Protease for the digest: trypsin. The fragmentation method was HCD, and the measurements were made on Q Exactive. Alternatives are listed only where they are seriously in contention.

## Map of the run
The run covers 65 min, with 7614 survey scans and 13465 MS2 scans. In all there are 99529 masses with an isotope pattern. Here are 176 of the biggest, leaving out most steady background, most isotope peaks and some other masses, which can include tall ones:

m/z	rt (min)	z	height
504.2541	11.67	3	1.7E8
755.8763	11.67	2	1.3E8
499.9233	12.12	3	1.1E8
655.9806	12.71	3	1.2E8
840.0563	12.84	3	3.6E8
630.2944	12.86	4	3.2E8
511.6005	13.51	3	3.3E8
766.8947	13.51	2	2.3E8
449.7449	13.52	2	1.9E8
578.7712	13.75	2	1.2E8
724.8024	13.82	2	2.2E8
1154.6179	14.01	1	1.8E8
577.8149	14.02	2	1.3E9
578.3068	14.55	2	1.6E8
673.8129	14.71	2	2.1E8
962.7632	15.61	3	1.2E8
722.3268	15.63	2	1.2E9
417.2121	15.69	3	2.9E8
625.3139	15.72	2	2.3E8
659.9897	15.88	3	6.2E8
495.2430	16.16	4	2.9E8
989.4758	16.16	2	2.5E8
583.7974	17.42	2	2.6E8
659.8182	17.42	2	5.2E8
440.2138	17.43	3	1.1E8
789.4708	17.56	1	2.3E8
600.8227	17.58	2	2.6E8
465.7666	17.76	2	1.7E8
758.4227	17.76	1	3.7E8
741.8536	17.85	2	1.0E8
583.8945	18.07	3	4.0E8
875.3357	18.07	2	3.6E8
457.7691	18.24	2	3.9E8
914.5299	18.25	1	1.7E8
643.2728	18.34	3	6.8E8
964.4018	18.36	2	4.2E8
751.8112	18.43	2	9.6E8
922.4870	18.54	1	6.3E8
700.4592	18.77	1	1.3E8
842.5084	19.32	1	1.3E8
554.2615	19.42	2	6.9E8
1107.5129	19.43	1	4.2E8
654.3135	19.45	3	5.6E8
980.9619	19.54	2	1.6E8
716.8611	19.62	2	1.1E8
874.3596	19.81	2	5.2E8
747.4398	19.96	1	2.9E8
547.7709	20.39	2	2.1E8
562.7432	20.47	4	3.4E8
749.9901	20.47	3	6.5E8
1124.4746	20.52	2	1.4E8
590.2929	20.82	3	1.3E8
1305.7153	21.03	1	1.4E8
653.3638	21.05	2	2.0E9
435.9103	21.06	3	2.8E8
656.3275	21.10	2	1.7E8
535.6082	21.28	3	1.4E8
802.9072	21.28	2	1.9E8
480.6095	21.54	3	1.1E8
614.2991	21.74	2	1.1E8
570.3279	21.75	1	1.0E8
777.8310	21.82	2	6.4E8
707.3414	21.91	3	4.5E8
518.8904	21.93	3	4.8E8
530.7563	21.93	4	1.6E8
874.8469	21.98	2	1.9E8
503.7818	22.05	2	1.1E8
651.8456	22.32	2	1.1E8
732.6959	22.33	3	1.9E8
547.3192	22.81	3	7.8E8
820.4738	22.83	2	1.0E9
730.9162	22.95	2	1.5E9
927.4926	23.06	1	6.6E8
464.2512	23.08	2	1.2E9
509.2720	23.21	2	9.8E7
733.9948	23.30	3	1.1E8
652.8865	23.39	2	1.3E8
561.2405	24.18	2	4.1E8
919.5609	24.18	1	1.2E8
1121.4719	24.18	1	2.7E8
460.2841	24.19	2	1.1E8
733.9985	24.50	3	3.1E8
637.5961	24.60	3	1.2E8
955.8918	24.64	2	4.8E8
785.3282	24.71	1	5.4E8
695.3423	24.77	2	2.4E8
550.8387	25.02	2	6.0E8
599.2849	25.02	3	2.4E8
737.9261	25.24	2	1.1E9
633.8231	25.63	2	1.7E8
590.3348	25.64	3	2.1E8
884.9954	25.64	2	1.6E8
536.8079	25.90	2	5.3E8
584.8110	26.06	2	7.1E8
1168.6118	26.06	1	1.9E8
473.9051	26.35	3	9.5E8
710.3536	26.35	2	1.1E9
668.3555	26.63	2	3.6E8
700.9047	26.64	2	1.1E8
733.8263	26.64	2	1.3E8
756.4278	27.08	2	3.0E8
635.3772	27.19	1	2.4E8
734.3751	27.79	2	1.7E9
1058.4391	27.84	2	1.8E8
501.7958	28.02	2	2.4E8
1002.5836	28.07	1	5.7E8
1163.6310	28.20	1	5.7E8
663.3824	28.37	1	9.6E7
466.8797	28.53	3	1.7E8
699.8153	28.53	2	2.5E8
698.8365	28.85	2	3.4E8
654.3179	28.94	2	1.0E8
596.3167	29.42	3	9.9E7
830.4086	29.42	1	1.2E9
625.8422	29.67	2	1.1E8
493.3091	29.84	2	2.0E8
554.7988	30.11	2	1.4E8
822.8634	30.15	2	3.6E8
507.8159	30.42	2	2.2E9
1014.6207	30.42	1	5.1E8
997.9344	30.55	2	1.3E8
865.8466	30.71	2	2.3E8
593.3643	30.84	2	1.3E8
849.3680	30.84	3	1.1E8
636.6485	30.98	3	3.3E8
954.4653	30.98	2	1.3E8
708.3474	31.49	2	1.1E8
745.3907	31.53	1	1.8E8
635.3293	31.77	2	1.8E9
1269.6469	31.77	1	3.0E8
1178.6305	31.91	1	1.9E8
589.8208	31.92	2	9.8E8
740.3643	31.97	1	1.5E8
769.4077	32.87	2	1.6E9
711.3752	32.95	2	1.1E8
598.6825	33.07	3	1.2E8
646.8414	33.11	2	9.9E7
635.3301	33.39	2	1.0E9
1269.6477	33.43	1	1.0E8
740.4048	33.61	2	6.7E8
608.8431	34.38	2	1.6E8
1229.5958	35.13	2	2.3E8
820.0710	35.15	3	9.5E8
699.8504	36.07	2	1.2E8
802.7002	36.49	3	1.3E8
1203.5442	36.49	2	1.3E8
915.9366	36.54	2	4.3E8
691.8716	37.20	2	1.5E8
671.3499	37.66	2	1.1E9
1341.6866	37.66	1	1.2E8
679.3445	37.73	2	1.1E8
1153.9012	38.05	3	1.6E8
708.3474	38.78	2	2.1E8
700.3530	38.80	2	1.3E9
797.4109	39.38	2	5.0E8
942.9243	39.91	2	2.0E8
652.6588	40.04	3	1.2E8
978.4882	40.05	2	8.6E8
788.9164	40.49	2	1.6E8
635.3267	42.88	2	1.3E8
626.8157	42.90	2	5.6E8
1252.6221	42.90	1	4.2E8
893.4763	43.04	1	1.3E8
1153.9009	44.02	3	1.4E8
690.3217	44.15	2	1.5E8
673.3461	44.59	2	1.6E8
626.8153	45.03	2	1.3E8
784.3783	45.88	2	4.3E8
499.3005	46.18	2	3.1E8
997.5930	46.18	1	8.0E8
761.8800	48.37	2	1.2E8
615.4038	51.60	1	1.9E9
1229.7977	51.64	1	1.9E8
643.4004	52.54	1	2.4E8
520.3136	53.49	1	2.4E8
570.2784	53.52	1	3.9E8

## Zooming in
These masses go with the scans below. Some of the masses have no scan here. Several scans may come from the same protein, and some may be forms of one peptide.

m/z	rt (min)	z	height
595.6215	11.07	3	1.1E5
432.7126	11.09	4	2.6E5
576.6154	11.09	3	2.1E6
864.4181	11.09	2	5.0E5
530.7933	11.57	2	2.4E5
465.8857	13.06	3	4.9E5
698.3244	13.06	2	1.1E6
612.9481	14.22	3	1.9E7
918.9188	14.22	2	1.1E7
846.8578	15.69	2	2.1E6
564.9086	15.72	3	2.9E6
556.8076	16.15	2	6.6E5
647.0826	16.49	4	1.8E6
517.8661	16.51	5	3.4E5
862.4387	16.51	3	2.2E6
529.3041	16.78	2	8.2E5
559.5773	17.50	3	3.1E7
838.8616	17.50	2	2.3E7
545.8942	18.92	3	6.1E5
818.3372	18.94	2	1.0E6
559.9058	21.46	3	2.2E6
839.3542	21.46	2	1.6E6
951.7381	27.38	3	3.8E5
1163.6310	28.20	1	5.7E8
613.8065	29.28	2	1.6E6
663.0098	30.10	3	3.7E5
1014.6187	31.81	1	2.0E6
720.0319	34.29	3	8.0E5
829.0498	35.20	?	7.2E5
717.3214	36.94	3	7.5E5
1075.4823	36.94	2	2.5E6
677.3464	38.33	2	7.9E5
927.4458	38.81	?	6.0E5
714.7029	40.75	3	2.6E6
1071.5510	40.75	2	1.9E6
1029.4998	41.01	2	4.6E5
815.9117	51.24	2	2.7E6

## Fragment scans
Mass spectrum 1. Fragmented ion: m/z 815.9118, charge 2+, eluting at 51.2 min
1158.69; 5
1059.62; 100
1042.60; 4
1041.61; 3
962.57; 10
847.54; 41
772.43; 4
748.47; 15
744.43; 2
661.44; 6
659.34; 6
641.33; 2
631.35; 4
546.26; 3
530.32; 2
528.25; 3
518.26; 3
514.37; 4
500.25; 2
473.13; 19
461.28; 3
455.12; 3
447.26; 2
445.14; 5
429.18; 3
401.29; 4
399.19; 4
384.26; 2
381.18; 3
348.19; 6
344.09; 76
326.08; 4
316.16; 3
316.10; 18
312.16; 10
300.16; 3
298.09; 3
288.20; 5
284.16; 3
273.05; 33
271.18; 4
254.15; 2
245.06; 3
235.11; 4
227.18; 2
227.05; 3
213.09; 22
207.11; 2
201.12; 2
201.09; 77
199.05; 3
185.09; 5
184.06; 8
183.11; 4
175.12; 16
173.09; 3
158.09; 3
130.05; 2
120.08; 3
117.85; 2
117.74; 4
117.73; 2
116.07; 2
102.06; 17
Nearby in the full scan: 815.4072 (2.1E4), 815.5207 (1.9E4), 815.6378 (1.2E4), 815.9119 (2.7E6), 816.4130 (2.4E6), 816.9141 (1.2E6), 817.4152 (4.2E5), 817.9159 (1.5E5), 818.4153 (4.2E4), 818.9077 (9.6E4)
Top hit: C[Pyro-carbamidomethyl]EAEVPDVSFLLLR
Match confidence: favoured, 75%
Fragment matches: 102.06 = immonium E; 120.08 = immonium F; 158.09 = y1-NH3; 173.09 = internal EA-CO; 175.12 = y1; 185.09 = internal PD-CO; 201.09 = internal EA; 207.11 = internal SF-CO; 213.09 = internal PD; 227.18 = internal LL; 235.11 = internal SF; 245.06 = a2; 271.18 = y2-NH3; 273.05 = b2; 288.20 = y2; 300.16 = internal AEV; 312.16 = internal VPD; 316.10 = a3; 326.08 = b3-H2O; 344.09 = b3; 348.19 = internal SFL; 384.26 = y3-NH3; 399.19 = internal PDVS; 401.29 = y3; 445.14 = a4; 447.26 = internal VSFL; 455.12 = b4-H2O; 461.28 = internal SFLL; 473.13 = b4; 514.37 = y4; 530.32 = y9++; 546.26 = internal PDVSF; 659.34 = internal PDVSFL; 661.44 = y5; 748.47 = y6; 847.54 = y7; 962.57 = y8; 1041.61 = y9-H2O; 1042.60 = y9-NH3; 1059.62 = y9; 1158.69 = y10

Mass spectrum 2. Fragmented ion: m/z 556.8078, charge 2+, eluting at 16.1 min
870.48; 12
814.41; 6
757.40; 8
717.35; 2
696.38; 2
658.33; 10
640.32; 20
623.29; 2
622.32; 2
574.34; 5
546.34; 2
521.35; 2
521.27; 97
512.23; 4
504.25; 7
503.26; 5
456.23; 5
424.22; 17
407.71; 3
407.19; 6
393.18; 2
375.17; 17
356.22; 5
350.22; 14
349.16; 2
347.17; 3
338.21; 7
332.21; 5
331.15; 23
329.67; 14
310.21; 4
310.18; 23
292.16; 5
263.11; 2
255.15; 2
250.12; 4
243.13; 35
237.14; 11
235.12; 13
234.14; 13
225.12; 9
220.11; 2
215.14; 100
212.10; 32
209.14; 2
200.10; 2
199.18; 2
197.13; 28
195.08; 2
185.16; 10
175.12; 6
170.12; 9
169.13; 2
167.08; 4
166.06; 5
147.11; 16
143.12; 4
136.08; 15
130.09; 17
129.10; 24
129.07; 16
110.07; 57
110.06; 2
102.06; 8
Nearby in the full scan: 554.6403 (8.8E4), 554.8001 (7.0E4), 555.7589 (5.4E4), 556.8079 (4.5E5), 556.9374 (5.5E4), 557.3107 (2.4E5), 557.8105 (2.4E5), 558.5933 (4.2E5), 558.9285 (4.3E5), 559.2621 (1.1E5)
Top hit: EIIVHPNYK
Match confidence: secure, 99%
Fragment matches: 102.06 = a1; 110.07 = immonium H; 129.10 = y1-H2O; 130.09 = y1-NH3; 136.08 = immonium Y; 147.11 = y1; 209.14 = internal VH-CO; 212.10 = internal PN; 215.14 = a2; 225.12 = b2-H2O; 235.12 = internal HP; 237.14 = internal VH; 243.13 = b2; 292.16 = y2-H2O; 310.18 = y2; 329.67 = y5++; 338.21 = b3-H2O; 349.16 = internal HPN; 350.22 = internal IVH; 356.22 = b3; 375.17 = internal PNY; 407.19 = y3-NH3; 424.22 = y3; 503.26 = y4-H2O; 504.25 = y4-NH3; 512.23 = internal HPNY; 521.27 = y4; 574.34 = b5-H2O; 658.33 = y5; 757.40 = y6; 870.48 = y7

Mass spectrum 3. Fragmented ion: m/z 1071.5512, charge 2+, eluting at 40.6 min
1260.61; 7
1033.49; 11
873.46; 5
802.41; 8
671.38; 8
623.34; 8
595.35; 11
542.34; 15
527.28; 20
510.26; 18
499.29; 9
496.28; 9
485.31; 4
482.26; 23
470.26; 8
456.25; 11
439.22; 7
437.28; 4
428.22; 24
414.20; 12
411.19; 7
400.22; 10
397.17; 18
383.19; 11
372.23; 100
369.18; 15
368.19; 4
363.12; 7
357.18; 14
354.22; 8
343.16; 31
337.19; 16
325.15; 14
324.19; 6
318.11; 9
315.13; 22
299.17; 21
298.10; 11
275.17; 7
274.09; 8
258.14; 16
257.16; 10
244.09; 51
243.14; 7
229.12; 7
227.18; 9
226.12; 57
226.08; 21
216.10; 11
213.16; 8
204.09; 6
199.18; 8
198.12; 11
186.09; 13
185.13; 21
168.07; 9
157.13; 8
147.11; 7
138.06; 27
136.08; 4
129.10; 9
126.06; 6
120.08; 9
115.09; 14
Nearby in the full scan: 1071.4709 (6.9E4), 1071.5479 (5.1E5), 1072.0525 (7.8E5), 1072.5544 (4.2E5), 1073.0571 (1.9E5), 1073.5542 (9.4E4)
Top hit: LANEVLLENIC[Carbamidomethyl]AMEGLPQK
Match confidence: secure, 99%
Fragment matches: 129.10 = y1-H2O; 147.11 = y1; 157.13 = a2; 185.13 = b2; 257.16 = y2-H2O; 258.14 = y2-NH3; 275.17 = y2; 299.17 = b3; 315.13 = internal ANE; 318.11 = internal MEG; 325.15 = internal NEV-H2O; 343.16 = internal NEV; 354.22 = y3-H2O; 357.18 = internal LEN; 363.12 = internal C[Carbamidomethyl]AM; 372.23 = y3; 400.22 = a4; 411.19 = b4-NH3; 414.20 = internal ANEV; 428.22 = b4; 456.25 = internal NEVL; 470.26 = internal LLEN; 485.31 = y4; 499.29 = a5; 510.26 = b5-NH3; 527.28 = b5; 542.34 = y5; 623.34 = b6-NH3; 671.38 = y6; 802.41 = y7; 873.46 = y8; 1033.49 = y9; 1260.61 = y11

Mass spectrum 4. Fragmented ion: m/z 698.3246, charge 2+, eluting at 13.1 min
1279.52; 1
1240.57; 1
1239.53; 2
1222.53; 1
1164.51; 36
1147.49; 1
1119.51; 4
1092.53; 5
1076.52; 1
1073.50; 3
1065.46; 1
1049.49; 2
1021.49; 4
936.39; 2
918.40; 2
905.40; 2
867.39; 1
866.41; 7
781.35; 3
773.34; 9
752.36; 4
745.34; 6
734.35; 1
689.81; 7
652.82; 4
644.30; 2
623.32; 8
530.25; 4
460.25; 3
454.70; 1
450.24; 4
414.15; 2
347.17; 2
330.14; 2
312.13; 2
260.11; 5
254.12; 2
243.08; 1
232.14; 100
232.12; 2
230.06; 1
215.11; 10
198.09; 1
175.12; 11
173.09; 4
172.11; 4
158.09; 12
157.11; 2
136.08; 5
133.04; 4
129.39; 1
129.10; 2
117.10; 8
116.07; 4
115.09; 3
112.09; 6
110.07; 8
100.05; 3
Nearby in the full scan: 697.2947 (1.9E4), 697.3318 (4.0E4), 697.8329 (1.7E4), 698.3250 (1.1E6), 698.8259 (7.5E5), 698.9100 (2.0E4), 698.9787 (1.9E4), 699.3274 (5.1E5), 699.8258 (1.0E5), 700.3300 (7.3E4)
Top hit: VC[Carbamidomethyl]NRNEYLDGR
Match confidence: secure, 99%
Fragment matches: 112.09 = immonium R-NH3; 133.04 = immonium C(cam); 136.08 = immonium Y; 157.11 = y1-H2O; 158.09 = y1-NH3; 175.12 = y1; 215.11 = y2-NH3; 232.14 = y2; 260.11 = b2; 330.14 = y3-NH3; 347.17 = y3; 460.25 = y4; 530.25 = b4; 623.32 = y5; 644.30 = b5; 689.81 = prec-NH3++; 734.35 = y6-H2O; 752.36 = y6; 773.34 = b6; 866.41 = y7; 936.39 = b7; 1021.49 = a8; 1049.49 = b8; 1119.51 = y9-NH3; 1147.49 = b9-NH3; 1164.51 = b9

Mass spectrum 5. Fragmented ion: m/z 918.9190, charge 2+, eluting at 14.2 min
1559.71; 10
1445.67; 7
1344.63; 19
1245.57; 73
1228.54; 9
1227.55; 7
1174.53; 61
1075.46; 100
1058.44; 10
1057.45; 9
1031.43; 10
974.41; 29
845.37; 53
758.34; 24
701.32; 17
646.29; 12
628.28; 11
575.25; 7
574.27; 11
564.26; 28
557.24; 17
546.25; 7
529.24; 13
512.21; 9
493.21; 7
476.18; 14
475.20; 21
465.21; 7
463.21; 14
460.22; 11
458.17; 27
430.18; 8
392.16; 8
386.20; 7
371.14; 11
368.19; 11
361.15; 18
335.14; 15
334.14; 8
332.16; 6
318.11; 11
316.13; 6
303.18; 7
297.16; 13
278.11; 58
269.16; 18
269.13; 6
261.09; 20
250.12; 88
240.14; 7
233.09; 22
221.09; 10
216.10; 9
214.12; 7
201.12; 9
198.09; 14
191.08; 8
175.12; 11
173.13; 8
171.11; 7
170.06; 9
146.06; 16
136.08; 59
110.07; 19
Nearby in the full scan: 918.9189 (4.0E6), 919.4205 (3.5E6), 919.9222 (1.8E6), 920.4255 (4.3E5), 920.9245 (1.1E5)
Top hit: NYGGTVAVTESGHTC[Carbamidomethyl]QR
Match confidence: secure, 99%
Fragment matches: 110.07 = immonium H; 136.08 = immonium Y; 171.11 = internal VA; 173.13 = internal TV-CO; 175.12 = y1; 198.09 = internal GGT-H2O; 201.12 = internal TV; 216.10 = internal GGT; 221.09 = internal YG; 250.12 = a2; 261.09 = b2-NH3; 278.11 = b2; 303.18 = y2; 318.11 = b3-NH3; 335.14 = b3; 392.16 = b4; 463.21 = y3; 465.21 = a5; 475.20 = b5-H2O; 476.18 = b5-NH3; 493.21 = b5; 564.26 = y4; 574.27 = b6-H2O; 575.25 = b6-NH3; 646.29 = b7-NH3; 701.32 = y5; 758.34 = y6; 845.37 = y7; 974.41 = y8; 1057.45 = y9-H2O; 1058.44 = y9-NH3; 1075.46 = y9; 1174.53 = y10; 1227.55 = y11-H2O; 1228.54 = y11-NH3; 1245.57 = y11; 1344.63 = y12; 1445.67 = y13

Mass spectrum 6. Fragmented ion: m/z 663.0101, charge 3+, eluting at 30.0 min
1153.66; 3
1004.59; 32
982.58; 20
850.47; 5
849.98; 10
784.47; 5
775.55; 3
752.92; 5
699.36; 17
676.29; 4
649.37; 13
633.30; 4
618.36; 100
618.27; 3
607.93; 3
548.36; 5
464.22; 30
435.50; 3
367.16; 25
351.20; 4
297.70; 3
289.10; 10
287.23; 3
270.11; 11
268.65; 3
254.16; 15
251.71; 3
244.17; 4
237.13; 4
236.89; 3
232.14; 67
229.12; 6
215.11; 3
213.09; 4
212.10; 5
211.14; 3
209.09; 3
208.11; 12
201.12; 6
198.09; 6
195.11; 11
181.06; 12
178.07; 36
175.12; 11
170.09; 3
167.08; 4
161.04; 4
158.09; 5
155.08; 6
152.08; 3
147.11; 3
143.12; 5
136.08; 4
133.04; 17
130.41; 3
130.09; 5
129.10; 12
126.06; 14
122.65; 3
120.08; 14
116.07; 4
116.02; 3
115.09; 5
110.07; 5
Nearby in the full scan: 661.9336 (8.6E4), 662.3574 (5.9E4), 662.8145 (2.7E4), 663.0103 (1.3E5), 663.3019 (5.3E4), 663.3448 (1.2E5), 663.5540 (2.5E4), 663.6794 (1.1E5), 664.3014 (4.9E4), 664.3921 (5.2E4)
Top hit: C[Carbamidomethyl]QPPPGDPRPLQALLDGR
Match confidence: probable, 90%
Fragment matches: 133.04 = a1; 158.09 = y1-NH3; 175.12 = y1; 215.11 = y2-NH3; 232.14 = y2; 270.11 = internal PGD; 289.10 = b2; 367.16 = internal PPGD; 464.22 = internal PPPGD; 618.36 = y11++; 752.92 = y14++; 849.98 = y16++; 982.58 = y9

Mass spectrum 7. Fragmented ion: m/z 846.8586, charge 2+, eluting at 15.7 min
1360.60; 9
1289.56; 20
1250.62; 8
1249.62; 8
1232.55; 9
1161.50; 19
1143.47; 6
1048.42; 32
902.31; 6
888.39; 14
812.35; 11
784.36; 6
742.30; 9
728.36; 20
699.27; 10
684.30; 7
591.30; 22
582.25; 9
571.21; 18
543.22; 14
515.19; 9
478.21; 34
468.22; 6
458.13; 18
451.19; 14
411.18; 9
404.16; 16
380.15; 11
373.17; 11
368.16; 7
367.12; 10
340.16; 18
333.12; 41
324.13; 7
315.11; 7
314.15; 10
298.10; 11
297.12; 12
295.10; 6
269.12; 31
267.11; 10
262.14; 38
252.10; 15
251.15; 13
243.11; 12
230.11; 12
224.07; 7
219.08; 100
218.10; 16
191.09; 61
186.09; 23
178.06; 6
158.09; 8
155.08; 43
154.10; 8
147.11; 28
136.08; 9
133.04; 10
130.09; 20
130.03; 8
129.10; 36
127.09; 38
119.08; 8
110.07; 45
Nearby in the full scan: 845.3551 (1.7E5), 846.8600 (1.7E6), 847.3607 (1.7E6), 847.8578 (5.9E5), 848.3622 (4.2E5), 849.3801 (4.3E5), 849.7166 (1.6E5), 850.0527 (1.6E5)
Top hit: M[Oxidation]ANAGAIC[Carbamidomethyl]C[Carbamidomethyl]HLSEDK
Match confidence: secure, 99%
Fragment matches: 110.07 = immonium H; 129.10 = y1-H2O; 130.09 = y1-NH3; 133.04 = immonium C(cam); 147.11 = y1; 155.08 = b2-CH4SO; 158.09 = internal AN-CO; 186.09 = internal AN; 191.09 = a2; 219.08 = b2; 243.11 = internal NAG; 251.15 = internal HL; 262.14 = y2; 269.12 = b3-CH4SO; 298.10 = internal C[Carbamidomethyl]H; 314.15 = internal ANAG; 315.11 = b3-H2O; 333.12 = b3; 340.16 = b4-CH4SO; 373.17 = y3-H2O; 404.16 = b4; 411.18 = internal C[Carbamidomethyl]HL; 458.13 = internal C[Carbamidomethyl]C[Carbamidomethyl]H; 468.22 = b6-CH4SO; 478.21 = y4; 515.19 = b6-NH3; 571.21 = internal IC[Carbamidomethyl]C[Carbamidomethyl]H; 591.30 = y5; 728.36 = y6; 888.39 = y7; 1048.42 = y8; 1161.50 = y9; 1232.55 = y10; 1289.56 = y11; 1360.60 = y12

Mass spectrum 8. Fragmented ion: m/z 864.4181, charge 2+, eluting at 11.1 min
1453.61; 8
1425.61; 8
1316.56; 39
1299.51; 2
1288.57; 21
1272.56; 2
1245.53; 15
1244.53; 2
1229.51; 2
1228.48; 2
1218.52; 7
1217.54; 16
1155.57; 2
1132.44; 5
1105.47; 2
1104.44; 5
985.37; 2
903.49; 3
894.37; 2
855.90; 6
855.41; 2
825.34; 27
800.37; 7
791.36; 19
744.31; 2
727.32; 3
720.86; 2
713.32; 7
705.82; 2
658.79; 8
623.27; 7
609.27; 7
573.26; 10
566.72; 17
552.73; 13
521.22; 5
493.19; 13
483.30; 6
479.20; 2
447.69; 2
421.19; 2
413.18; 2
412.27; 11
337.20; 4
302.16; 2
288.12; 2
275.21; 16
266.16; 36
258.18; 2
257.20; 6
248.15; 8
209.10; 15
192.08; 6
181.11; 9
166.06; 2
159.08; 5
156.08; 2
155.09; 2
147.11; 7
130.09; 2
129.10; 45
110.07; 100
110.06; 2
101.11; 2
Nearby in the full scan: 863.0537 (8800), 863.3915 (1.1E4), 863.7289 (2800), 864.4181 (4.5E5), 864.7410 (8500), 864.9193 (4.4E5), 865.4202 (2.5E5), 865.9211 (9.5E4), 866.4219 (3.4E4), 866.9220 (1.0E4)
Top hit: TGEERHDC[Carbamidomethyl]FLAHKK
Match confidence: secure, 99%
Fragment matches: 101.11 = immonium K; 110.07 = immonium H; 129.10 = y1-H2O; 130.09 = y1-NH3; 147.11 = y1; 159.08 = b2; 181.11 = internal AH-CO; 209.10 = internal AH; 257.20 = y2-H2O; 258.18 = y2-NH3; 266.16 = internal HK; 275.21 = y2; 288.12 = b3; 337.20 = internal AHK; 412.27 = y3; 413.18 = b7++; 421.19 = internal C[Carbamidomethyl]FL; 483.30 = y4; 493.19 = b8++; 566.72 = b9++; 573.26 = b5; 623.27 = b10++; 658.79 = b11++; 720.86 = y11++; 727.32 = b12++; 791.36 = b13++; 825.34 = b7; 855.41 = prec-H2O++; 855.90 = prec-NH3++; 903.49 = y7; 985.37 = b8; 1132.44 = b9; 1155.57 = y9; 1217.54 = a10; 1245.53 = b10; 1288.57 = a11; 1316.56 = b11; 1453.61 = b12

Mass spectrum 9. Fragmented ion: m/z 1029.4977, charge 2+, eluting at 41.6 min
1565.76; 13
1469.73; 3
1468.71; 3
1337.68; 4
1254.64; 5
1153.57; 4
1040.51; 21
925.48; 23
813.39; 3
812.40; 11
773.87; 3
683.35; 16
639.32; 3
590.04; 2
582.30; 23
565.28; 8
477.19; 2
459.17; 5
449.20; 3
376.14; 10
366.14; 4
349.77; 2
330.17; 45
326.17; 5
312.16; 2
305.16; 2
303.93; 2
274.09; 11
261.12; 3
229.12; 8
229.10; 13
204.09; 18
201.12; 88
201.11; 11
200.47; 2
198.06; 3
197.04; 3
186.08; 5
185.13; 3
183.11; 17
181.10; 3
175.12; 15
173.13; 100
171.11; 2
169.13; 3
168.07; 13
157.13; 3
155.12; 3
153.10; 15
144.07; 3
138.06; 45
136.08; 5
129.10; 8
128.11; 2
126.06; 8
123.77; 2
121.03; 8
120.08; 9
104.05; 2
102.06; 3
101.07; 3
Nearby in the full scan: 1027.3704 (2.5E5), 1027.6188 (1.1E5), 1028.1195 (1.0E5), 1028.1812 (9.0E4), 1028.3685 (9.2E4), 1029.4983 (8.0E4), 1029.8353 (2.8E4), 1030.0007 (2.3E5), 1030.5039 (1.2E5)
Top hit: TVEVPMM[Oxidation]TLDLETPYFR
Match confidence: probable, 90%
Alternatives: TVEVPM[Oxidation]MTLDLETPYFR [outside chance, 10%]
Positional isomers that this scan does not fully resolve.
Fragment matches (top candidate): 102.06 = immonium E; 104.05 = immonium M; 120.08 = immonium F; 136.08 = immonium Y; 173.13 = a2; 175.12 = y1; 183.11 = b2-H2O; 201.11 = internal PM-CO; 201.12 = b2; 229.10 = internal PM; 229.12 = internal VE; 261.12 = internal PY; 305.16 = y2-NH3; 312.16 = b3-H2O; 326.17 = internal EVP; 330.17 = b3; 376.14 = internal PMM[Oxidation]; 477.19 = internal PMM[Oxidation]T; 565.28 = y4-NH3; 582.30 = y4; 639.32 = b6-H2O; 683.35 = y5; 812.40 = y6; 925.48 = y7; 1040.51 = y8; 1254.64 = y10; 1337.68 = y11-CH4SO; 1468.71 = y12-CH4SO; 1565.76 = y13-CH4SO

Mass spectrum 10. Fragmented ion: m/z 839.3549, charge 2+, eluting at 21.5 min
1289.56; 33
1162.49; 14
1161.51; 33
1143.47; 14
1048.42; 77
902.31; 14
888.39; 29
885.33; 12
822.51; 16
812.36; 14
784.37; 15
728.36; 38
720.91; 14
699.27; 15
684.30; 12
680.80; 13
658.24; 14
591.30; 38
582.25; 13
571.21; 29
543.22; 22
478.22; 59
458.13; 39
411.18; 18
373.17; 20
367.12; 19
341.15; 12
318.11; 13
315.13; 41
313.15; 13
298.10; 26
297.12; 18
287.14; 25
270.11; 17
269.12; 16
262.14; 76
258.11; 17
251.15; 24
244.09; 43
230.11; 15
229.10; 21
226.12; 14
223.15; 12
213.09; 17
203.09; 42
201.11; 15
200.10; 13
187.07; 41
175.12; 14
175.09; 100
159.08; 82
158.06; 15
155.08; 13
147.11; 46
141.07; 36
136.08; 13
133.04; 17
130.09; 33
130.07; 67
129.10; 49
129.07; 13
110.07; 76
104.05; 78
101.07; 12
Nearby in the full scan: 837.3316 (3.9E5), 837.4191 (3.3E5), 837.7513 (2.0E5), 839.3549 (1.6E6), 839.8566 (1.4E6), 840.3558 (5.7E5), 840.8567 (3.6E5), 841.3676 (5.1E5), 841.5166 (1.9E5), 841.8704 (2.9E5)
Against scan 7, the neutral mass is about 15.01 Da lighter. Shared peaks include scan 7's y2, y4, y5, y6, y7, y8, y9 and y11. Moved by the same mass: scan 7's b3 to 318.11.
Top hit: MAN[Deamidated]AGAIC[Carbamidomethyl]C[Carbamidomethyl]HLSEDK
Match confidence: secure, 99%
Fragment matches: 101.07 = internal AG-CO; 104.05 = immonium M; 110.07 = immonium H; 129.07 = internal AG; 129.10 = y1-H2O; 130.09 = y1-NH3; 133.04 = immonium C(cam); 147.11 = y1; 159.08 = internal AN[Deamidated]-CO; 175.09 = a2; 187.07 = internal AN[Deamidated]; 200.10 = internal AGA; 203.09 = b2; 223.15 = internal HL-CO; 244.09 = internal N[Deamidated]AG; 251.15 = internal HL; 258.11 = internal AN[Deamidated]A; 262.14 = y2; 298.10 = internal C[Carbamidomethyl]H; 315.13 = internal AN[Deamidated]AG; 318.11 = b3; 373.17 = y3-H2O; 411.18 = internal C[Carbamidomethyl]HL; 458.13 = internal C[Carbamidomethyl]C[Carbamidomethyl]H; 478.22 = y4; 571.21 = internal IC[Carbamidomethyl]C[Carbamidomethyl]H; 591.30 = y5; 680.80 = y12++; 728.36 = y6; 888.39 = y7; 1048.42 = y8; 1161.51 = y9; 1289.56 = y11

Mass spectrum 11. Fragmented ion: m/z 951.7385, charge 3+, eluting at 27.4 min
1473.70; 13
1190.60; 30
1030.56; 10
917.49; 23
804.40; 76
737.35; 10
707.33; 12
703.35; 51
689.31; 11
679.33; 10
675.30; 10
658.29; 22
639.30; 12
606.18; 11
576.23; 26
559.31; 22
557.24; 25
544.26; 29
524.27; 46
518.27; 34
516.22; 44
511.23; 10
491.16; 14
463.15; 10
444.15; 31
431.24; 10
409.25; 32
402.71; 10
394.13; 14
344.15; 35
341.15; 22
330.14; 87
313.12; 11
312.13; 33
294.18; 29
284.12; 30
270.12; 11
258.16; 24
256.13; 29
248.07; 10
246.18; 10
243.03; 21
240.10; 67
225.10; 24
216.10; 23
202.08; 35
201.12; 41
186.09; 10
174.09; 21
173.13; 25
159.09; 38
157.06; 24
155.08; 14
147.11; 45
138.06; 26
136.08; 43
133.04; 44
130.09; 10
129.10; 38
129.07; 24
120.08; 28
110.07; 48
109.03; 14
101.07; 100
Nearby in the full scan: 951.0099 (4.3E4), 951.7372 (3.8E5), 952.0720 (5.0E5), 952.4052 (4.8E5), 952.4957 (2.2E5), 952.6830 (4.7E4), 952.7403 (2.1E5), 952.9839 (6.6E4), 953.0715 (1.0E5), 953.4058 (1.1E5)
Top hit: NSQWVC[Carbamidomethyl]SNEDC[Carbamidomethyl]PGEC[Carbamidomethyl]LITGQSHFK
Match confidence: secure, 99%
Fragment matches: 101.07 = immonium Q; 110.07 = immonium H; 120.08 = immonium F; 129.10 = y1-H2O; 130.09 = y1-NH3; 133.04 = immonium C(cam); 147.11 = y1; 159.09 = immonium W; 174.09 = a2; 202.08 = b2; 284.12 = internal PGE; 294.18 = y2; 312.13 = b3-H2O; 313.12 = b3-NH3; 330.14 = b3; 402.71 = y7++; 431.24 = y3; 444.15 = internal C[Carbamidomethyl]PGE; 491.16 = internal C[Carbamidomethyl]SNE; 516.22 = b4; 518.27 = y4; 557.24 = internal PGEC[Carbamidomethyl]L; 703.35 = y6; 737.35 = y13++; 804.40 = y7; 917.49 = y8; 1030.56 = y9; 1190.60 = y10; 1473.70 = y13

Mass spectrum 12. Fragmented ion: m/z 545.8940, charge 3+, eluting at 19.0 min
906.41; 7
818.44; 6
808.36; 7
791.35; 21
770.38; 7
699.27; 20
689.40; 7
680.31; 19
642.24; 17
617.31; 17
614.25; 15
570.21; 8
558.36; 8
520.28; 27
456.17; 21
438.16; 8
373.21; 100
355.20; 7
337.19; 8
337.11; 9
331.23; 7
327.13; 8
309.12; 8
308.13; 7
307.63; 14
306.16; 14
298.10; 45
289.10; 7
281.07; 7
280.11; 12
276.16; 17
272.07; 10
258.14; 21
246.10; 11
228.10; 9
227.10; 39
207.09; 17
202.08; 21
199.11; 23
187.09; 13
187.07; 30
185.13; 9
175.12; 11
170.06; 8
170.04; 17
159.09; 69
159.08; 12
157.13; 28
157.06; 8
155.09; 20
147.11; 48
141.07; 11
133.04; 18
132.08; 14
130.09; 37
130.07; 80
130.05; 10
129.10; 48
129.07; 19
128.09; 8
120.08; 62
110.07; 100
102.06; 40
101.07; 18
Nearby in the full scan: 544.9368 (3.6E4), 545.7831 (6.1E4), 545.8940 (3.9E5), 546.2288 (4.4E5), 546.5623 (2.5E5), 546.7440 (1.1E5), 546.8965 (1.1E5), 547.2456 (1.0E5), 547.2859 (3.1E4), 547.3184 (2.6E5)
Top hit: HC[Carbamidomethyl]TGWGEQC[Carbamidomethyl]FPEK
Match confidence: secure, 99%
Fragment matches: 101.07 = immonium Q; 102.06 = immonium E; 110.07 = immonium H; 120.08 = immonium F; 129.10 = y1-H2O; 130.07 = y2-NH3++; 130.09 = y1-NH3; 133.04 = immonium C(cam); 141.07 = internal TG-H2O; 147.11 = y1; 159.08 = internal TG; 159.09 = immonium W; 187.07 = internal GE; 199.11 = internal PE-CO; 227.10 = internal PE; 258.14 = y2-H2O; 276.16 = y2; 289.10 = internal QC[Carbamidomethyl]; 298.10 = b2; 355.20 = y3-H2O; 373.21 = y3; 438.16 = b4-H2O; 456.17 = b4; 520.28 = y4; 614.25 = a5; 642.24 = b5; 680.31 = y5; 699.27 = b6; 791.35 = y6-NH3; 808.36 = y6

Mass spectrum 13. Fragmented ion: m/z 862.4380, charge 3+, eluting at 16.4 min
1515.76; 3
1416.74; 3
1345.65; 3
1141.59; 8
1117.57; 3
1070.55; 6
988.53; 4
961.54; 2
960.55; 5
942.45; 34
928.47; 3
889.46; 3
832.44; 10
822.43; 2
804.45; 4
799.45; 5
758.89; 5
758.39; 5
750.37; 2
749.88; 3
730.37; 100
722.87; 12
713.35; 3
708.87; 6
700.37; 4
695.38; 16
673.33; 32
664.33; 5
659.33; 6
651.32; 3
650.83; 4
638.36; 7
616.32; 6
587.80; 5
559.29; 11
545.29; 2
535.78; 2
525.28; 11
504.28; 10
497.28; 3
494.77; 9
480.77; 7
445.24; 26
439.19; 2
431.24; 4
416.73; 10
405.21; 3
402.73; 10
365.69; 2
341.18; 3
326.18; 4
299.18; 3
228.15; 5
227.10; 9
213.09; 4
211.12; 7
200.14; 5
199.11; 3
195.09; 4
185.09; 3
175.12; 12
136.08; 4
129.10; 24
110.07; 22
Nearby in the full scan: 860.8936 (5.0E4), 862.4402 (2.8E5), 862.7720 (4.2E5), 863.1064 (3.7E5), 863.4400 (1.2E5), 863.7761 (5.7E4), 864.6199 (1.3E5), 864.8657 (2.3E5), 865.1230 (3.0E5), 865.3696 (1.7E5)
Top hit: ARAPELGHGVEGGNVAKPDPEVTER
Match confidence: secure, 99%
Fragment matches: 110.07 = immonium H; 175.12 = y1; 185.09 = internal PD-CO; 195.09 = internal GH; 199.11 = internal PE-CO; 200.14 = internal AK; 211.12 = b2-NH3; 213.09 = internal PD; 227.10 = internal PE; 228.15 = b2; 299.18 = b3; 341.18 = internal KPD; 365.69 = y6++; 405.21 = y3; 416.73 = b8++; 445.24 = b9++; 494.77 = b10++; 497.28 = a5; 504.28 = y4; 525.28 = b5; 535.78 = y9++; 559.29 = b11++; 587.80 = b12++; 616.32 = b13++; 638.36 = b6; 664.33 = b14-H2O++; 673.33 = b14++; 695.38 = b7; 713.35 = y6-NH3; 722.87 = b15++; 730.37 = y6; 749.88 = b16-NH3++; 758.39 = b16++; 758.89 = b16++ iso1; 804.45 = a8; 822.43 = b17++; 832.44 = b8; 889.46 = b9; 928.47 = b19++; 942.45 = y8; 988.53 = b10; 1070.55 = y9; 1117.57 = b11; 1141.59 = y10; 1345.65 = b14; 1515.76 = b16

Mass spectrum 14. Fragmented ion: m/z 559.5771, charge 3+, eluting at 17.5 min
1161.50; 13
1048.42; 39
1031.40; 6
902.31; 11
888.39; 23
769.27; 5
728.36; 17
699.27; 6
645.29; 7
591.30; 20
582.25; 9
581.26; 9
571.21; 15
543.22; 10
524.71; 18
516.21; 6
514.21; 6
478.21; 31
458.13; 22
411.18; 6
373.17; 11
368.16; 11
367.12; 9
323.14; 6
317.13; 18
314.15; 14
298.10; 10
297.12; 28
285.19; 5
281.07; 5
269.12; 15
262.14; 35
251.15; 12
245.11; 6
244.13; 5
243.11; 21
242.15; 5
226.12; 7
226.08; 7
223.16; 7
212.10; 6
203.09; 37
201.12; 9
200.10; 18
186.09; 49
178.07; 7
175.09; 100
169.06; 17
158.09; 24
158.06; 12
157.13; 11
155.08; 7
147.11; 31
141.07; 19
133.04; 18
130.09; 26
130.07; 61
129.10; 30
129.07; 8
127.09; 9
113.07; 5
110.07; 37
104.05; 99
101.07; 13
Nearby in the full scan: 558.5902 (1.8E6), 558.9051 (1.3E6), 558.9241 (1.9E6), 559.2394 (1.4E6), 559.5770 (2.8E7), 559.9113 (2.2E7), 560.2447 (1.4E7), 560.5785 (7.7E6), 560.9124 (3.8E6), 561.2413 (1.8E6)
Against scan 10, this peptide measures about 0.99 Da lighter. Recurring here: scan 10's y1, y2, y4, y5, y6, y7, y8 and y9. Shifted by that mass: scan 10's b3 to 317.13.
Top hit: MANAGAIC[Carbamidomethyl]C[Carbamidomethyl]HLSEDK
Match confidence: secure, 99%
Fragment matches: 101.07 = internal AG-CO; 104.05 = immonium M; 110.07 = immonium H; 129.07 = internal AG; 129.10 = y1-H2O; 130.09 = y1-NH3; 133.04 = immonium C(cam); 147.11 = y1; 158.09 = internal AN-CO; 175.09 = a2; 186.09 = internal AN; 200.10 = internal AGA; 201.12 = internal LS; 203.09 = b2; 223.16 = internal HL-CO; 242.15 = internal GAI; 243.11 = internal NAG; 244.13 = y2-H2O; 245.11 = y2-NH3; 251.15 = internal HL; 262.14 = y2; 298.10 = internal C[Carbamidomethyl]H; 314.15 = internal ANAG; 317.13 = b3; 373.17 = y3-H2O; 411.18 = internal C[Carbamidomethyl]HL; 458.13 = internal C[Carbamidomethyl]C[Carbamidomethyl]H; 478.21 = y4; 524.71 = y8++; 571.21 = internal IC[Carbamidomethyl]C[Carbamidomethyl]H; 581.26 = y9++; 591.30 = y5; 645.29 = y11++; 728.36 = y6; 888.39 = y7; 1031.40 = y8-NH3; 1048.42 = y8; 1161.50 = y9

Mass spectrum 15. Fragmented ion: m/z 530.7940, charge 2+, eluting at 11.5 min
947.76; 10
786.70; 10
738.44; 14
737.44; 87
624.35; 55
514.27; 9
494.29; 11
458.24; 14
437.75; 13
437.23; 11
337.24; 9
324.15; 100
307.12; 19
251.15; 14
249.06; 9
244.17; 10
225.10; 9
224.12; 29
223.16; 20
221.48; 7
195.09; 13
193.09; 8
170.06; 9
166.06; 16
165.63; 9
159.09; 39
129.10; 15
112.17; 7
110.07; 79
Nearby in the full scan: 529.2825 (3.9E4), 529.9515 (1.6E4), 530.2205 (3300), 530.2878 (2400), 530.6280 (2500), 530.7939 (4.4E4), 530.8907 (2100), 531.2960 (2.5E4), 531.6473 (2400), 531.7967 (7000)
Top hit: WHLSHRPK
Match confidence: probable, 95%
Fragment matches: 110.07 = immonium H; 129.10 = y1-H2O; 159.09 = immonium W; 223.16 = internal HL-CO; 225.10 = internal SH; 244.17 = y2; 251.15 = internal HL; 324.15 = b2; 437.23 = b3; 437.75 = y7++; 494.29 = internal LSHR; 624.35 = y5; 737.44 = y6

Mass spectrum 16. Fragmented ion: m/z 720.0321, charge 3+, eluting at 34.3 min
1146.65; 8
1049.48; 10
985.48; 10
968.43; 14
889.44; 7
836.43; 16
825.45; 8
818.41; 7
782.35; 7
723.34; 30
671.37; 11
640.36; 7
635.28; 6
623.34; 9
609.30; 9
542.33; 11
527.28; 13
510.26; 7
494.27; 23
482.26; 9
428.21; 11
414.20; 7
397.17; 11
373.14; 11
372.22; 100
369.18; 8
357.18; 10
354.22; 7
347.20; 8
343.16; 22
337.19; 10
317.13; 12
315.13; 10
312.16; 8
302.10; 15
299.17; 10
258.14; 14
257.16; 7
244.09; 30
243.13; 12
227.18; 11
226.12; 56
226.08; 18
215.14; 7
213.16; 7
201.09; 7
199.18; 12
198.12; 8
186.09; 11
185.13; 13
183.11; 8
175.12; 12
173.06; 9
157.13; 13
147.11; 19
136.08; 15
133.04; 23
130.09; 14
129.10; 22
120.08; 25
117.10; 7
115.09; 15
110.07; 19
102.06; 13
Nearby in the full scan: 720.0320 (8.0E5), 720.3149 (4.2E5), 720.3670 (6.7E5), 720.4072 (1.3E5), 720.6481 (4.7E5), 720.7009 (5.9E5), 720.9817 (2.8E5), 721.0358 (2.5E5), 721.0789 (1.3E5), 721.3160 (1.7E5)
Compared with scan 3, the neutral mass is about 15.99 Da heavier. Recurring here: scan 3's b2, b3, b4, b5, y1, y3, y5 and y6. Moved by the same mass: that scan's y7 to 818.41, y8 to 889.44, y9 to 1049.48.
Top hit: LANEVLLENIC[Carbamidomethyl]AM[Oxidation]EGLPQK
Match confidence: secure, 99%
Fragment matches: 102.06 = immonium E; 129.10 = y1-H2O; 130.09 = y1-NH3; 133.04 = immonium C(cam); 147.11 = y1; 157.13 = a2; 185.13 = b2; 257.16 = y2-H2O; 258.14 = y2-NH3; 299.17 = b3; 315.13 = internal ANE; 343.16 = internal NEV; 354.22 = y3-H2O; 357.18 = internal LEN; 372.22 = y3; 414.20 = internal ANEV; 428.21 = b4; 510.26 = b5-NH3; 527.28 = b5; 542.33 = y5; 623.34 = b6-NH3; 640.36 = b6; 671.37 = y6; 818.41 = y7; 825.45 = y8-CH4SO; 889.44 = y8; 985.48 = y9-CH4SO; 1049.48 = y9
Apparently also in the isolation window: VC[Carbamidomethyl]GLC[Carbamidomethyl]GNFDDNAINDFATR (3+, m/z 720.31): 175.12 = y1; 317.13 = b3; 347.20 = y3; 494.27 = y4; 609.30 = y5; 723.34 = y6; 836.43 = y7

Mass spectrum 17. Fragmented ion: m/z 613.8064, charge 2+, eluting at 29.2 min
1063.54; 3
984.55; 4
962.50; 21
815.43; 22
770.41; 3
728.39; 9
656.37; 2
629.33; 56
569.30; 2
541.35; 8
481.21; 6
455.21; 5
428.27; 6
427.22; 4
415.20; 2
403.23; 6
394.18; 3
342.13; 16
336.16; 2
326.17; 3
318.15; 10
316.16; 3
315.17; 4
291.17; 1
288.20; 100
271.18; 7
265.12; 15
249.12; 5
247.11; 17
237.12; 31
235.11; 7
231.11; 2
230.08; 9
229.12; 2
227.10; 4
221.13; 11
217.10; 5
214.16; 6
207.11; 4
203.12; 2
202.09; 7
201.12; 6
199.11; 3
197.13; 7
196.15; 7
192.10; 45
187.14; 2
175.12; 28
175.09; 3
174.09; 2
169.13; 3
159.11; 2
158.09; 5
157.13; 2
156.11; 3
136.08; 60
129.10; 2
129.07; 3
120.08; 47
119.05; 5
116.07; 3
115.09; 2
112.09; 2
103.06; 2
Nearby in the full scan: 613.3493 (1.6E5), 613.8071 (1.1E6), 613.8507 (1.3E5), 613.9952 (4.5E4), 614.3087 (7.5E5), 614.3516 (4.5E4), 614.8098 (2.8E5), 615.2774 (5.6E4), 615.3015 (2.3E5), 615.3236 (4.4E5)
Top hit: YTFSVPEDIR
Match confidence: secure, 99%
Fragment matches: 112.09 = immonium R-NH3; 120.08 = immonium F; 136.08 = immonium Y; 158.09 = y1-NH3; 169.13 = internal VP-CO; 175.12 = y1; 197.13 = internal VP; 199.11 = internal PE-CO; 201.12 = internal DI-CO; 207.11 = internal FS-CO; 217.10 = internal FS-H2O; 221.13 = internal TF-CO; 227.10 = internal PE; 229.12 = internal DI; 231.11 = internal TF-H2O; 235.11 = internal FS; 237.12 = a2; 247.11 = b2-H2O; 249.12 = internal TF; 265.12 = b2; 271.18 = y2-NH3; 288.20 = y2; 315.17 = y5++; 318.15 = internal TFS-H2O; 326.17 = internal VPE; 336.16 = internal TFS; 342.13 = internal PED; 394.18 = b3-H2O; 403.23 = y3; 455.21 = internal PEDI; 481.21 = b4-H2O; 629.33 = y5; 728.39 = y6; 815.43 = y7; 962.50 = y8; 1063.54 = y9

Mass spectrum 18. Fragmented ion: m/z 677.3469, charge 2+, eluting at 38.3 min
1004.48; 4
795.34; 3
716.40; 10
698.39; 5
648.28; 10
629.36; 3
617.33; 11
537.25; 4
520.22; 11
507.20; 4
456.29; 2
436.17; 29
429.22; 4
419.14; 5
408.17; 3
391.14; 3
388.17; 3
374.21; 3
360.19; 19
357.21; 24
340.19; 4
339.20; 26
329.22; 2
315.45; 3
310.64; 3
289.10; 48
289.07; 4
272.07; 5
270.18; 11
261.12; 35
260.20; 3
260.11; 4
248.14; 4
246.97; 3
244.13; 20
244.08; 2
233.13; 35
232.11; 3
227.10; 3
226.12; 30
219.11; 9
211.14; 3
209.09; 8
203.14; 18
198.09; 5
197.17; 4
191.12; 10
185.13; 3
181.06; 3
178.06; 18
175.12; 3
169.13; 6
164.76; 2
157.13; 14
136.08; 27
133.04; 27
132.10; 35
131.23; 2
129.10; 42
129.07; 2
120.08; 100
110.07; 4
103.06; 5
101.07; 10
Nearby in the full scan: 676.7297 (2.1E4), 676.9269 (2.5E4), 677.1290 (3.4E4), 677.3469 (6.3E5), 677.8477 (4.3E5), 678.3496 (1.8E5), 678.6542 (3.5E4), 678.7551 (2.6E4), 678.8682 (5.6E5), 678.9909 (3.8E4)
Top hit: DKLPYVC[Carbamidomethyl]QFAI
Match confidence: secure, 99%
Fragment matches: 101.07 = immonium Q; 120.08 = immonium F; 132.10 = y1; 133.04 = immonium C(cam); 136.08 = immonium Y; 185.13 = y2-H2O; 191.12 = internal FA-CO; 203.14 = y2; 211.14 = internal LP; 219.11 = internal FA; 226.12 = b2-H2O; 227.10 = b2-NH3; 232.11 = internal VC[Carbamidomethyl]-CO; 233.13 = internal PY-CO; 244.13 = b2; 260.11 = internal VC[Carbamidomethyl]; 261.12 = internal PY; 289.10 = internal C[Carbamidomethyl]Q; 329.22 = a3; 339.20 = b3-H2O; 340.19 = b3-NH3; 357.21 = b3; 360.19 = internal PYV; 374.21 = internal LPY; 388.17 = internal VC[Carbamidomethyl]Q; 436.17 = internal C[Carbamidomethyl]QF; 507.20 = internal C[Carbamidomethyl]QFA; 520.22 = internal PYVC[Carbamidomethyl]; 617.33 = b5; 648.28 = internal PYVC[Carbamidomethyl]Q; 698.39 = b6-H2O; 716.40 = b6; 1004.48 = b8

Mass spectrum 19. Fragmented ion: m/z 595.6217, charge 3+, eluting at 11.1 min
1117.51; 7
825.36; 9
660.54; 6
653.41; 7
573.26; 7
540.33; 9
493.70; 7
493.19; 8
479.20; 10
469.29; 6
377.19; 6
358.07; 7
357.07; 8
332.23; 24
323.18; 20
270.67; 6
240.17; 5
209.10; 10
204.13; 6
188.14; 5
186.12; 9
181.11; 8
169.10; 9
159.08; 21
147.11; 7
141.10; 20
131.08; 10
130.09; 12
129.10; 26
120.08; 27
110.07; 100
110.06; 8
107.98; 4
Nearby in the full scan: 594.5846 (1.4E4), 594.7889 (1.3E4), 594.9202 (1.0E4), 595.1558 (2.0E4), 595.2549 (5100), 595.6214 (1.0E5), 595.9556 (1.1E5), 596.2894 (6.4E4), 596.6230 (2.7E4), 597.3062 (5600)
Relative to scan 8, the neutral mass is about 57.02 Da heavier. The peaks in common include scan 8's b2, b5, b7, b8++ and y1. Moved by the same mass: that scan's y2 to 332.23, y3 to 469.29, y4 to 540.33.
Top hit: TGEERHDC[Carbamidomethyl]FLAHK[Carbamidomethyl]K
Match confidence: favoured, 70%
Fragment matches: 110.07 = immonium H; 120.08 = immonium F; 129.10 = y1-H2O; 130.09 = y1-NH3; 131.08 = a2; 147.11 = y1; 159.08 = b2; 181.11 = internal AH-CO; 209.10 = internal AH; 270.67 = y4++; 323.18 = internal HK[Carbamidomethyl]; 332.23 = y2; 469.29 = y3; 493.19 = b8++; 540.33 = y4; 573.26 = b5; 653.41 = y5; 825.36 = b7

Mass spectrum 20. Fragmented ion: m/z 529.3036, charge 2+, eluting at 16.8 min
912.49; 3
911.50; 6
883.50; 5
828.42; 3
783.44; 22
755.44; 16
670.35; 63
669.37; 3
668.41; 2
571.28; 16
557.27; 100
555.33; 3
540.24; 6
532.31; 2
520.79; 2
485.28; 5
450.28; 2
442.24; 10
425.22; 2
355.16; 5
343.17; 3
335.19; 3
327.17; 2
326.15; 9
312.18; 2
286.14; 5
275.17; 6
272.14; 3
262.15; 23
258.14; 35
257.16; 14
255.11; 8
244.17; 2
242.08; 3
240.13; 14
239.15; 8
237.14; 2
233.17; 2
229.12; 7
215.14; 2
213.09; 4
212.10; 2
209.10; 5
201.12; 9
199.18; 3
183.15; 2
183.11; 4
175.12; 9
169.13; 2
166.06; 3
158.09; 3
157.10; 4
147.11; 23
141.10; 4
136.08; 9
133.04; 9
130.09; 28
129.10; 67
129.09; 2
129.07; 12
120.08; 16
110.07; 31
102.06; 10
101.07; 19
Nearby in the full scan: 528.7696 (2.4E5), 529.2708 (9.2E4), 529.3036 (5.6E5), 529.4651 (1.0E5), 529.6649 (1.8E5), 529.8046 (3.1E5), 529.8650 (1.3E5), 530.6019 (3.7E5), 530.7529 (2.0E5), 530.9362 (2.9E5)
Top hit: DRAVDLIQK
Match confidence: secure, 99%
Fragment matches: 101.07 = immonium Q; 129.10 = y1-H2O; 130.09 = y1-NH3; 147.11 = y1; 201.12 = internal DL-CO; 229.12 = internal DL; 255.11 = b2-NH3; 257.16 = y2-H2O; 258.14 = y2-NH3; 272.14 = b2; 275.17 = y2; 286.14 = internal AVD; 326.15 = b3-NH3; 327.17 = b6-NH3++; 343.17 = b3; 425.22 = b4-NH3; 442.24 = b4; 520.79 = prec-NH3++; 540.24 = b5-NH3; 557.27 = b5; 670.35 = b6; 755.44 = a7; 783.44 = b7; 883.50 = a8; 911.50 = b8

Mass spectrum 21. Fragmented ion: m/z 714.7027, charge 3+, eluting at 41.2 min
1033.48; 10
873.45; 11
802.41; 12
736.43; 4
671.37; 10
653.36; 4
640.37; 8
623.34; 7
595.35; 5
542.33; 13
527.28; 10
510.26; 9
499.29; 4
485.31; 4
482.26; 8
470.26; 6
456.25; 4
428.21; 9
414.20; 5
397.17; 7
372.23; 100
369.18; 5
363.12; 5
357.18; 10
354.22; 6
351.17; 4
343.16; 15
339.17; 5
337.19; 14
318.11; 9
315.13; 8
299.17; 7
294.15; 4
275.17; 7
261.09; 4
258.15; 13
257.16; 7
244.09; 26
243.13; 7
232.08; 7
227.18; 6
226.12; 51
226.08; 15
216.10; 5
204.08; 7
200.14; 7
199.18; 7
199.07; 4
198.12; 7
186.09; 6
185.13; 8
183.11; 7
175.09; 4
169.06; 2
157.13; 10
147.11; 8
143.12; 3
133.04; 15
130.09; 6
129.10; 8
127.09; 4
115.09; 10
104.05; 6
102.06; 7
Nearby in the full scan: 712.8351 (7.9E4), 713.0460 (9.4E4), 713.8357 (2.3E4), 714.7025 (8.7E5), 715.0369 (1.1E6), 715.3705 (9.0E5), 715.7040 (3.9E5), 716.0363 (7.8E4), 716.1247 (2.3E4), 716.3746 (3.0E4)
Same neutral mass as scan 3, in a different charge state. Shared peaks include that scan's y2, y3, y4, y5, y6, y7, y8 and y9.
Top hit: LANEVLLENIC[Carbamidomethyl]AMEGLPQK
Match confidence: secure, 99%
Fragment matches: 102.06 = immonium E; 104.05 = immonium M; 129.10 = y1-H2O; 130.09 = y1-NH3; 133.04 = immonium C(cam); 147.11 = y1; 157.13 = a2; 185.13 = b2; 186.09 = internal AN; 198.12 = internal PQ-CO; 199.18 = internal LL-CO; 204.08 = internal C[Carbamidomethyl]A-CO; 216.10 = internal NE-CO; 226.08 = internal NE-H2O; 226.12 = internal PQ; 227.18 = internal LL; 232.08 = internal C[Carbamidomethyl]A; 243.13 = internal LE; 244.09 = internal NE; 257.16 = y2-H2O; 258.15 = y2-NH3; 261.09 = internal ME; 275.17 = y2; 299.17 = b3; 315.13 = internal ANE; 318.11 = internal MEG; 339.17 = internal LEN-H2O; 343.16 = internal NEV; 354.22 = y3-H2O; 357.18 = internal LEN; 363.12 = internal C[Carbamidomethyl]AM; 372.23 = y3; 414.20 = internal ANEV; 428.21 = b4; 456.25 = internal NEVL; 470.26 = internal LLEN; 485.31 = y4; 499.29 = a5; 510.26 = b5-NH3; 527.28 = b5; 542.33 = y5; 623.34 = b6-NH3; 640.37 = b6; 653.36 = y6-H2O; 671.37 = y6; 736.43 = b7-NH3; 802.41 = y7; 873.45 = y8; 1033.48 = y9

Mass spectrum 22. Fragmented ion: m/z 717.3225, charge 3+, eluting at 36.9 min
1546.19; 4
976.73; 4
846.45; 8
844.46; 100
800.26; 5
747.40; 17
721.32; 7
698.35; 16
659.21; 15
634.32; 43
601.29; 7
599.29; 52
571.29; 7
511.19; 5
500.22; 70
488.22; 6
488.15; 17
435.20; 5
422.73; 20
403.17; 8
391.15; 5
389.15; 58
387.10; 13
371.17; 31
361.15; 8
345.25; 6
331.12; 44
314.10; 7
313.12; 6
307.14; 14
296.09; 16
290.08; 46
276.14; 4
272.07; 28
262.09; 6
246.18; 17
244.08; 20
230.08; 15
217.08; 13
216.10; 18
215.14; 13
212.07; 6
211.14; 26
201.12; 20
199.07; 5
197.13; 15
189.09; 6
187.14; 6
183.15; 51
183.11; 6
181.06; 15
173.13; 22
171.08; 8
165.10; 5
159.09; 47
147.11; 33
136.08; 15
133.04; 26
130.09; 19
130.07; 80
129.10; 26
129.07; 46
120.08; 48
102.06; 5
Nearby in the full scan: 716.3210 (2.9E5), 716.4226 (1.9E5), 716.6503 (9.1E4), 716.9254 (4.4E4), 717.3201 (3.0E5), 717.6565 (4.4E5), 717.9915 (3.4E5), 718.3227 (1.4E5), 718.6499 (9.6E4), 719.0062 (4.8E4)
Top hit: EC[Carbamidomethyl]DTNGWTNDIPIC[Carbamidomethyl]EVVK
Match confidence: probable, 90%
Fragment matches: 102.06 = a1; 129.10 = y1-H2O; 130.09 = y1-NH3; 133.04 = immonium C(cam); 147.11 = y1; 159.09 = immonium W; 173.13 = y3++; 246.18 = y2; 262.09 = a2; 272.07 = b2-H2O; 290.08 = b2; 313.12 = internal DTN-H2O; 331.12 = internal DTN; 345.25 = y3; 371.17 = internal PIC[Carbamidomethyl]; 387.10 = b3-H2O; 389.15 = internal C[Carbamidomethyl]EV; 403.17 = internal IC[Carbamidomethyl]E; 422.73 = y7++; 488.15 = b4-H2O; 488.22 = internal C[Carbamidomethyl]EVV; 500.22 = internal PIC[Carbamidomethyl]E; 599.29 = internal PIC[Carbamidomethyl]EV; 634.32 = y5; 659.21 = b6-H2O; 698.35 = internal PIC[Carbamidomethyl]EVV; 747.40 = y6; 844.46 = y7

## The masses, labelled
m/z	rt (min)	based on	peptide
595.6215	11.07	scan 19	TGEERHDC[Carbamidomethyl]FLAHK[Carbamidomethyl]K (uncertain)
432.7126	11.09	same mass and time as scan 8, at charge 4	TGEERHDC[Carbamidomethyl]FLAHKK
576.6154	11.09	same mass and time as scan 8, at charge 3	TGEERHDC[Carbamidomethyl]FLAHKK
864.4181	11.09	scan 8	TGEERHDC[Carbamidomethyl]FLAHKK
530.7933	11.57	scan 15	WHLSHRPK
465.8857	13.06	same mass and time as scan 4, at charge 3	VC[Carbamidomethyl]NRNEYLDGR
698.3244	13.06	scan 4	VC[Carbamidomethyl]NRNEYLDGR
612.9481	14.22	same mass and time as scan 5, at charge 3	NYGGTVAVTESGHTC[Carbamidomethyl]QR
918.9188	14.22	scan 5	NYGGTVAVTESGHTC[Carbamidomethyl]QR
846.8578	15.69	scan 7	M[Oxidation]ANAGAIC[Carbamidomethyl]C[Carbamidomethyl]HLSEDK
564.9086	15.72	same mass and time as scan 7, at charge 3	M[Oxidation]ANAGAIC[Carbamidomethyl]C[Carbamidomethyl]HLSEDK
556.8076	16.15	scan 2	EIIVHPNYK
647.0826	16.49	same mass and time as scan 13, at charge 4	ARAPELGHGVEGGNVAKPDPEVTER
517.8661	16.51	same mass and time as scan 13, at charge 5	ARAPELGHGVEGGNVAKPDPEVTER
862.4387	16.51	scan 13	ARAPELGHGVEGGNVAKPDPEVTER
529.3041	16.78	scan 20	DRAVDLIQK
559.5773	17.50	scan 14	MANAGAIC[Carbamidomethyl]C[Carbamidomethyl]HLSEDK
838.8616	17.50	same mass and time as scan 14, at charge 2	MANAGAIC[Carbamidomethyl]C[Carbamidomethyl]HLSEDK
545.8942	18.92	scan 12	HC[Carbamidomethyl]TGWGEQC[Carbamidomethyl]FPEK
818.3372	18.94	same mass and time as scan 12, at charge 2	HC[Carbamidomethyl]TGWGEQC[Carbamidomethyl]FPEK
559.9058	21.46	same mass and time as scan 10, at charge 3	MAN[Deamidated]AGAIC[Carbamidomethyl]C[Carbamidomethyl]HLSEDK
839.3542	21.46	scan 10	MAN[Deamidated]AGAIC[Carbamidomethyl]C[Carbamidomethyl]HLSEDK
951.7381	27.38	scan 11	NSQWVC[Carbamidomethyl]SNEDC[Carbamidomethyl]PGEC[Carbamidomethyl]LITGQSHFK
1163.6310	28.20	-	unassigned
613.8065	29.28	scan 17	YTFSVPEDIR
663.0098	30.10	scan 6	C[Carbamidomethyl]QPPPGDPRPLQALLDGR
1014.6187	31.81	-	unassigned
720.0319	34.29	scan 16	LANEVLLENIC[Carbamidomethyl]AM[Oxidation]EGLPQK
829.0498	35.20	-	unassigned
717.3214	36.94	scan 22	EC[Carbamidomethyl]DTNGWTNDIPIC[Carbamidomethyl]EVVK
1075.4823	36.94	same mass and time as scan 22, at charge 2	EC[Carbamidomethyl]DTNGWTNDIPIC[Carbamidomethyl]EVVK
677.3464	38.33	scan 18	DKLPYVC[Carbamidomethyl]QFAI
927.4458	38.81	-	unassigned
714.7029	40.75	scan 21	LANEVLLENIC[Carbamidomethyl]AMEGLPQK
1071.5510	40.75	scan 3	LANEVLLENIC[Carbamidomethyl]AMEGLPQK
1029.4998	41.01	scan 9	TVEVPMM[Oxidation]TLDLETPYFR (site uncertain)
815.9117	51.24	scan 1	C[Pyro-carbamidomethyl]EAEVPDVSFLLLR (uncertain)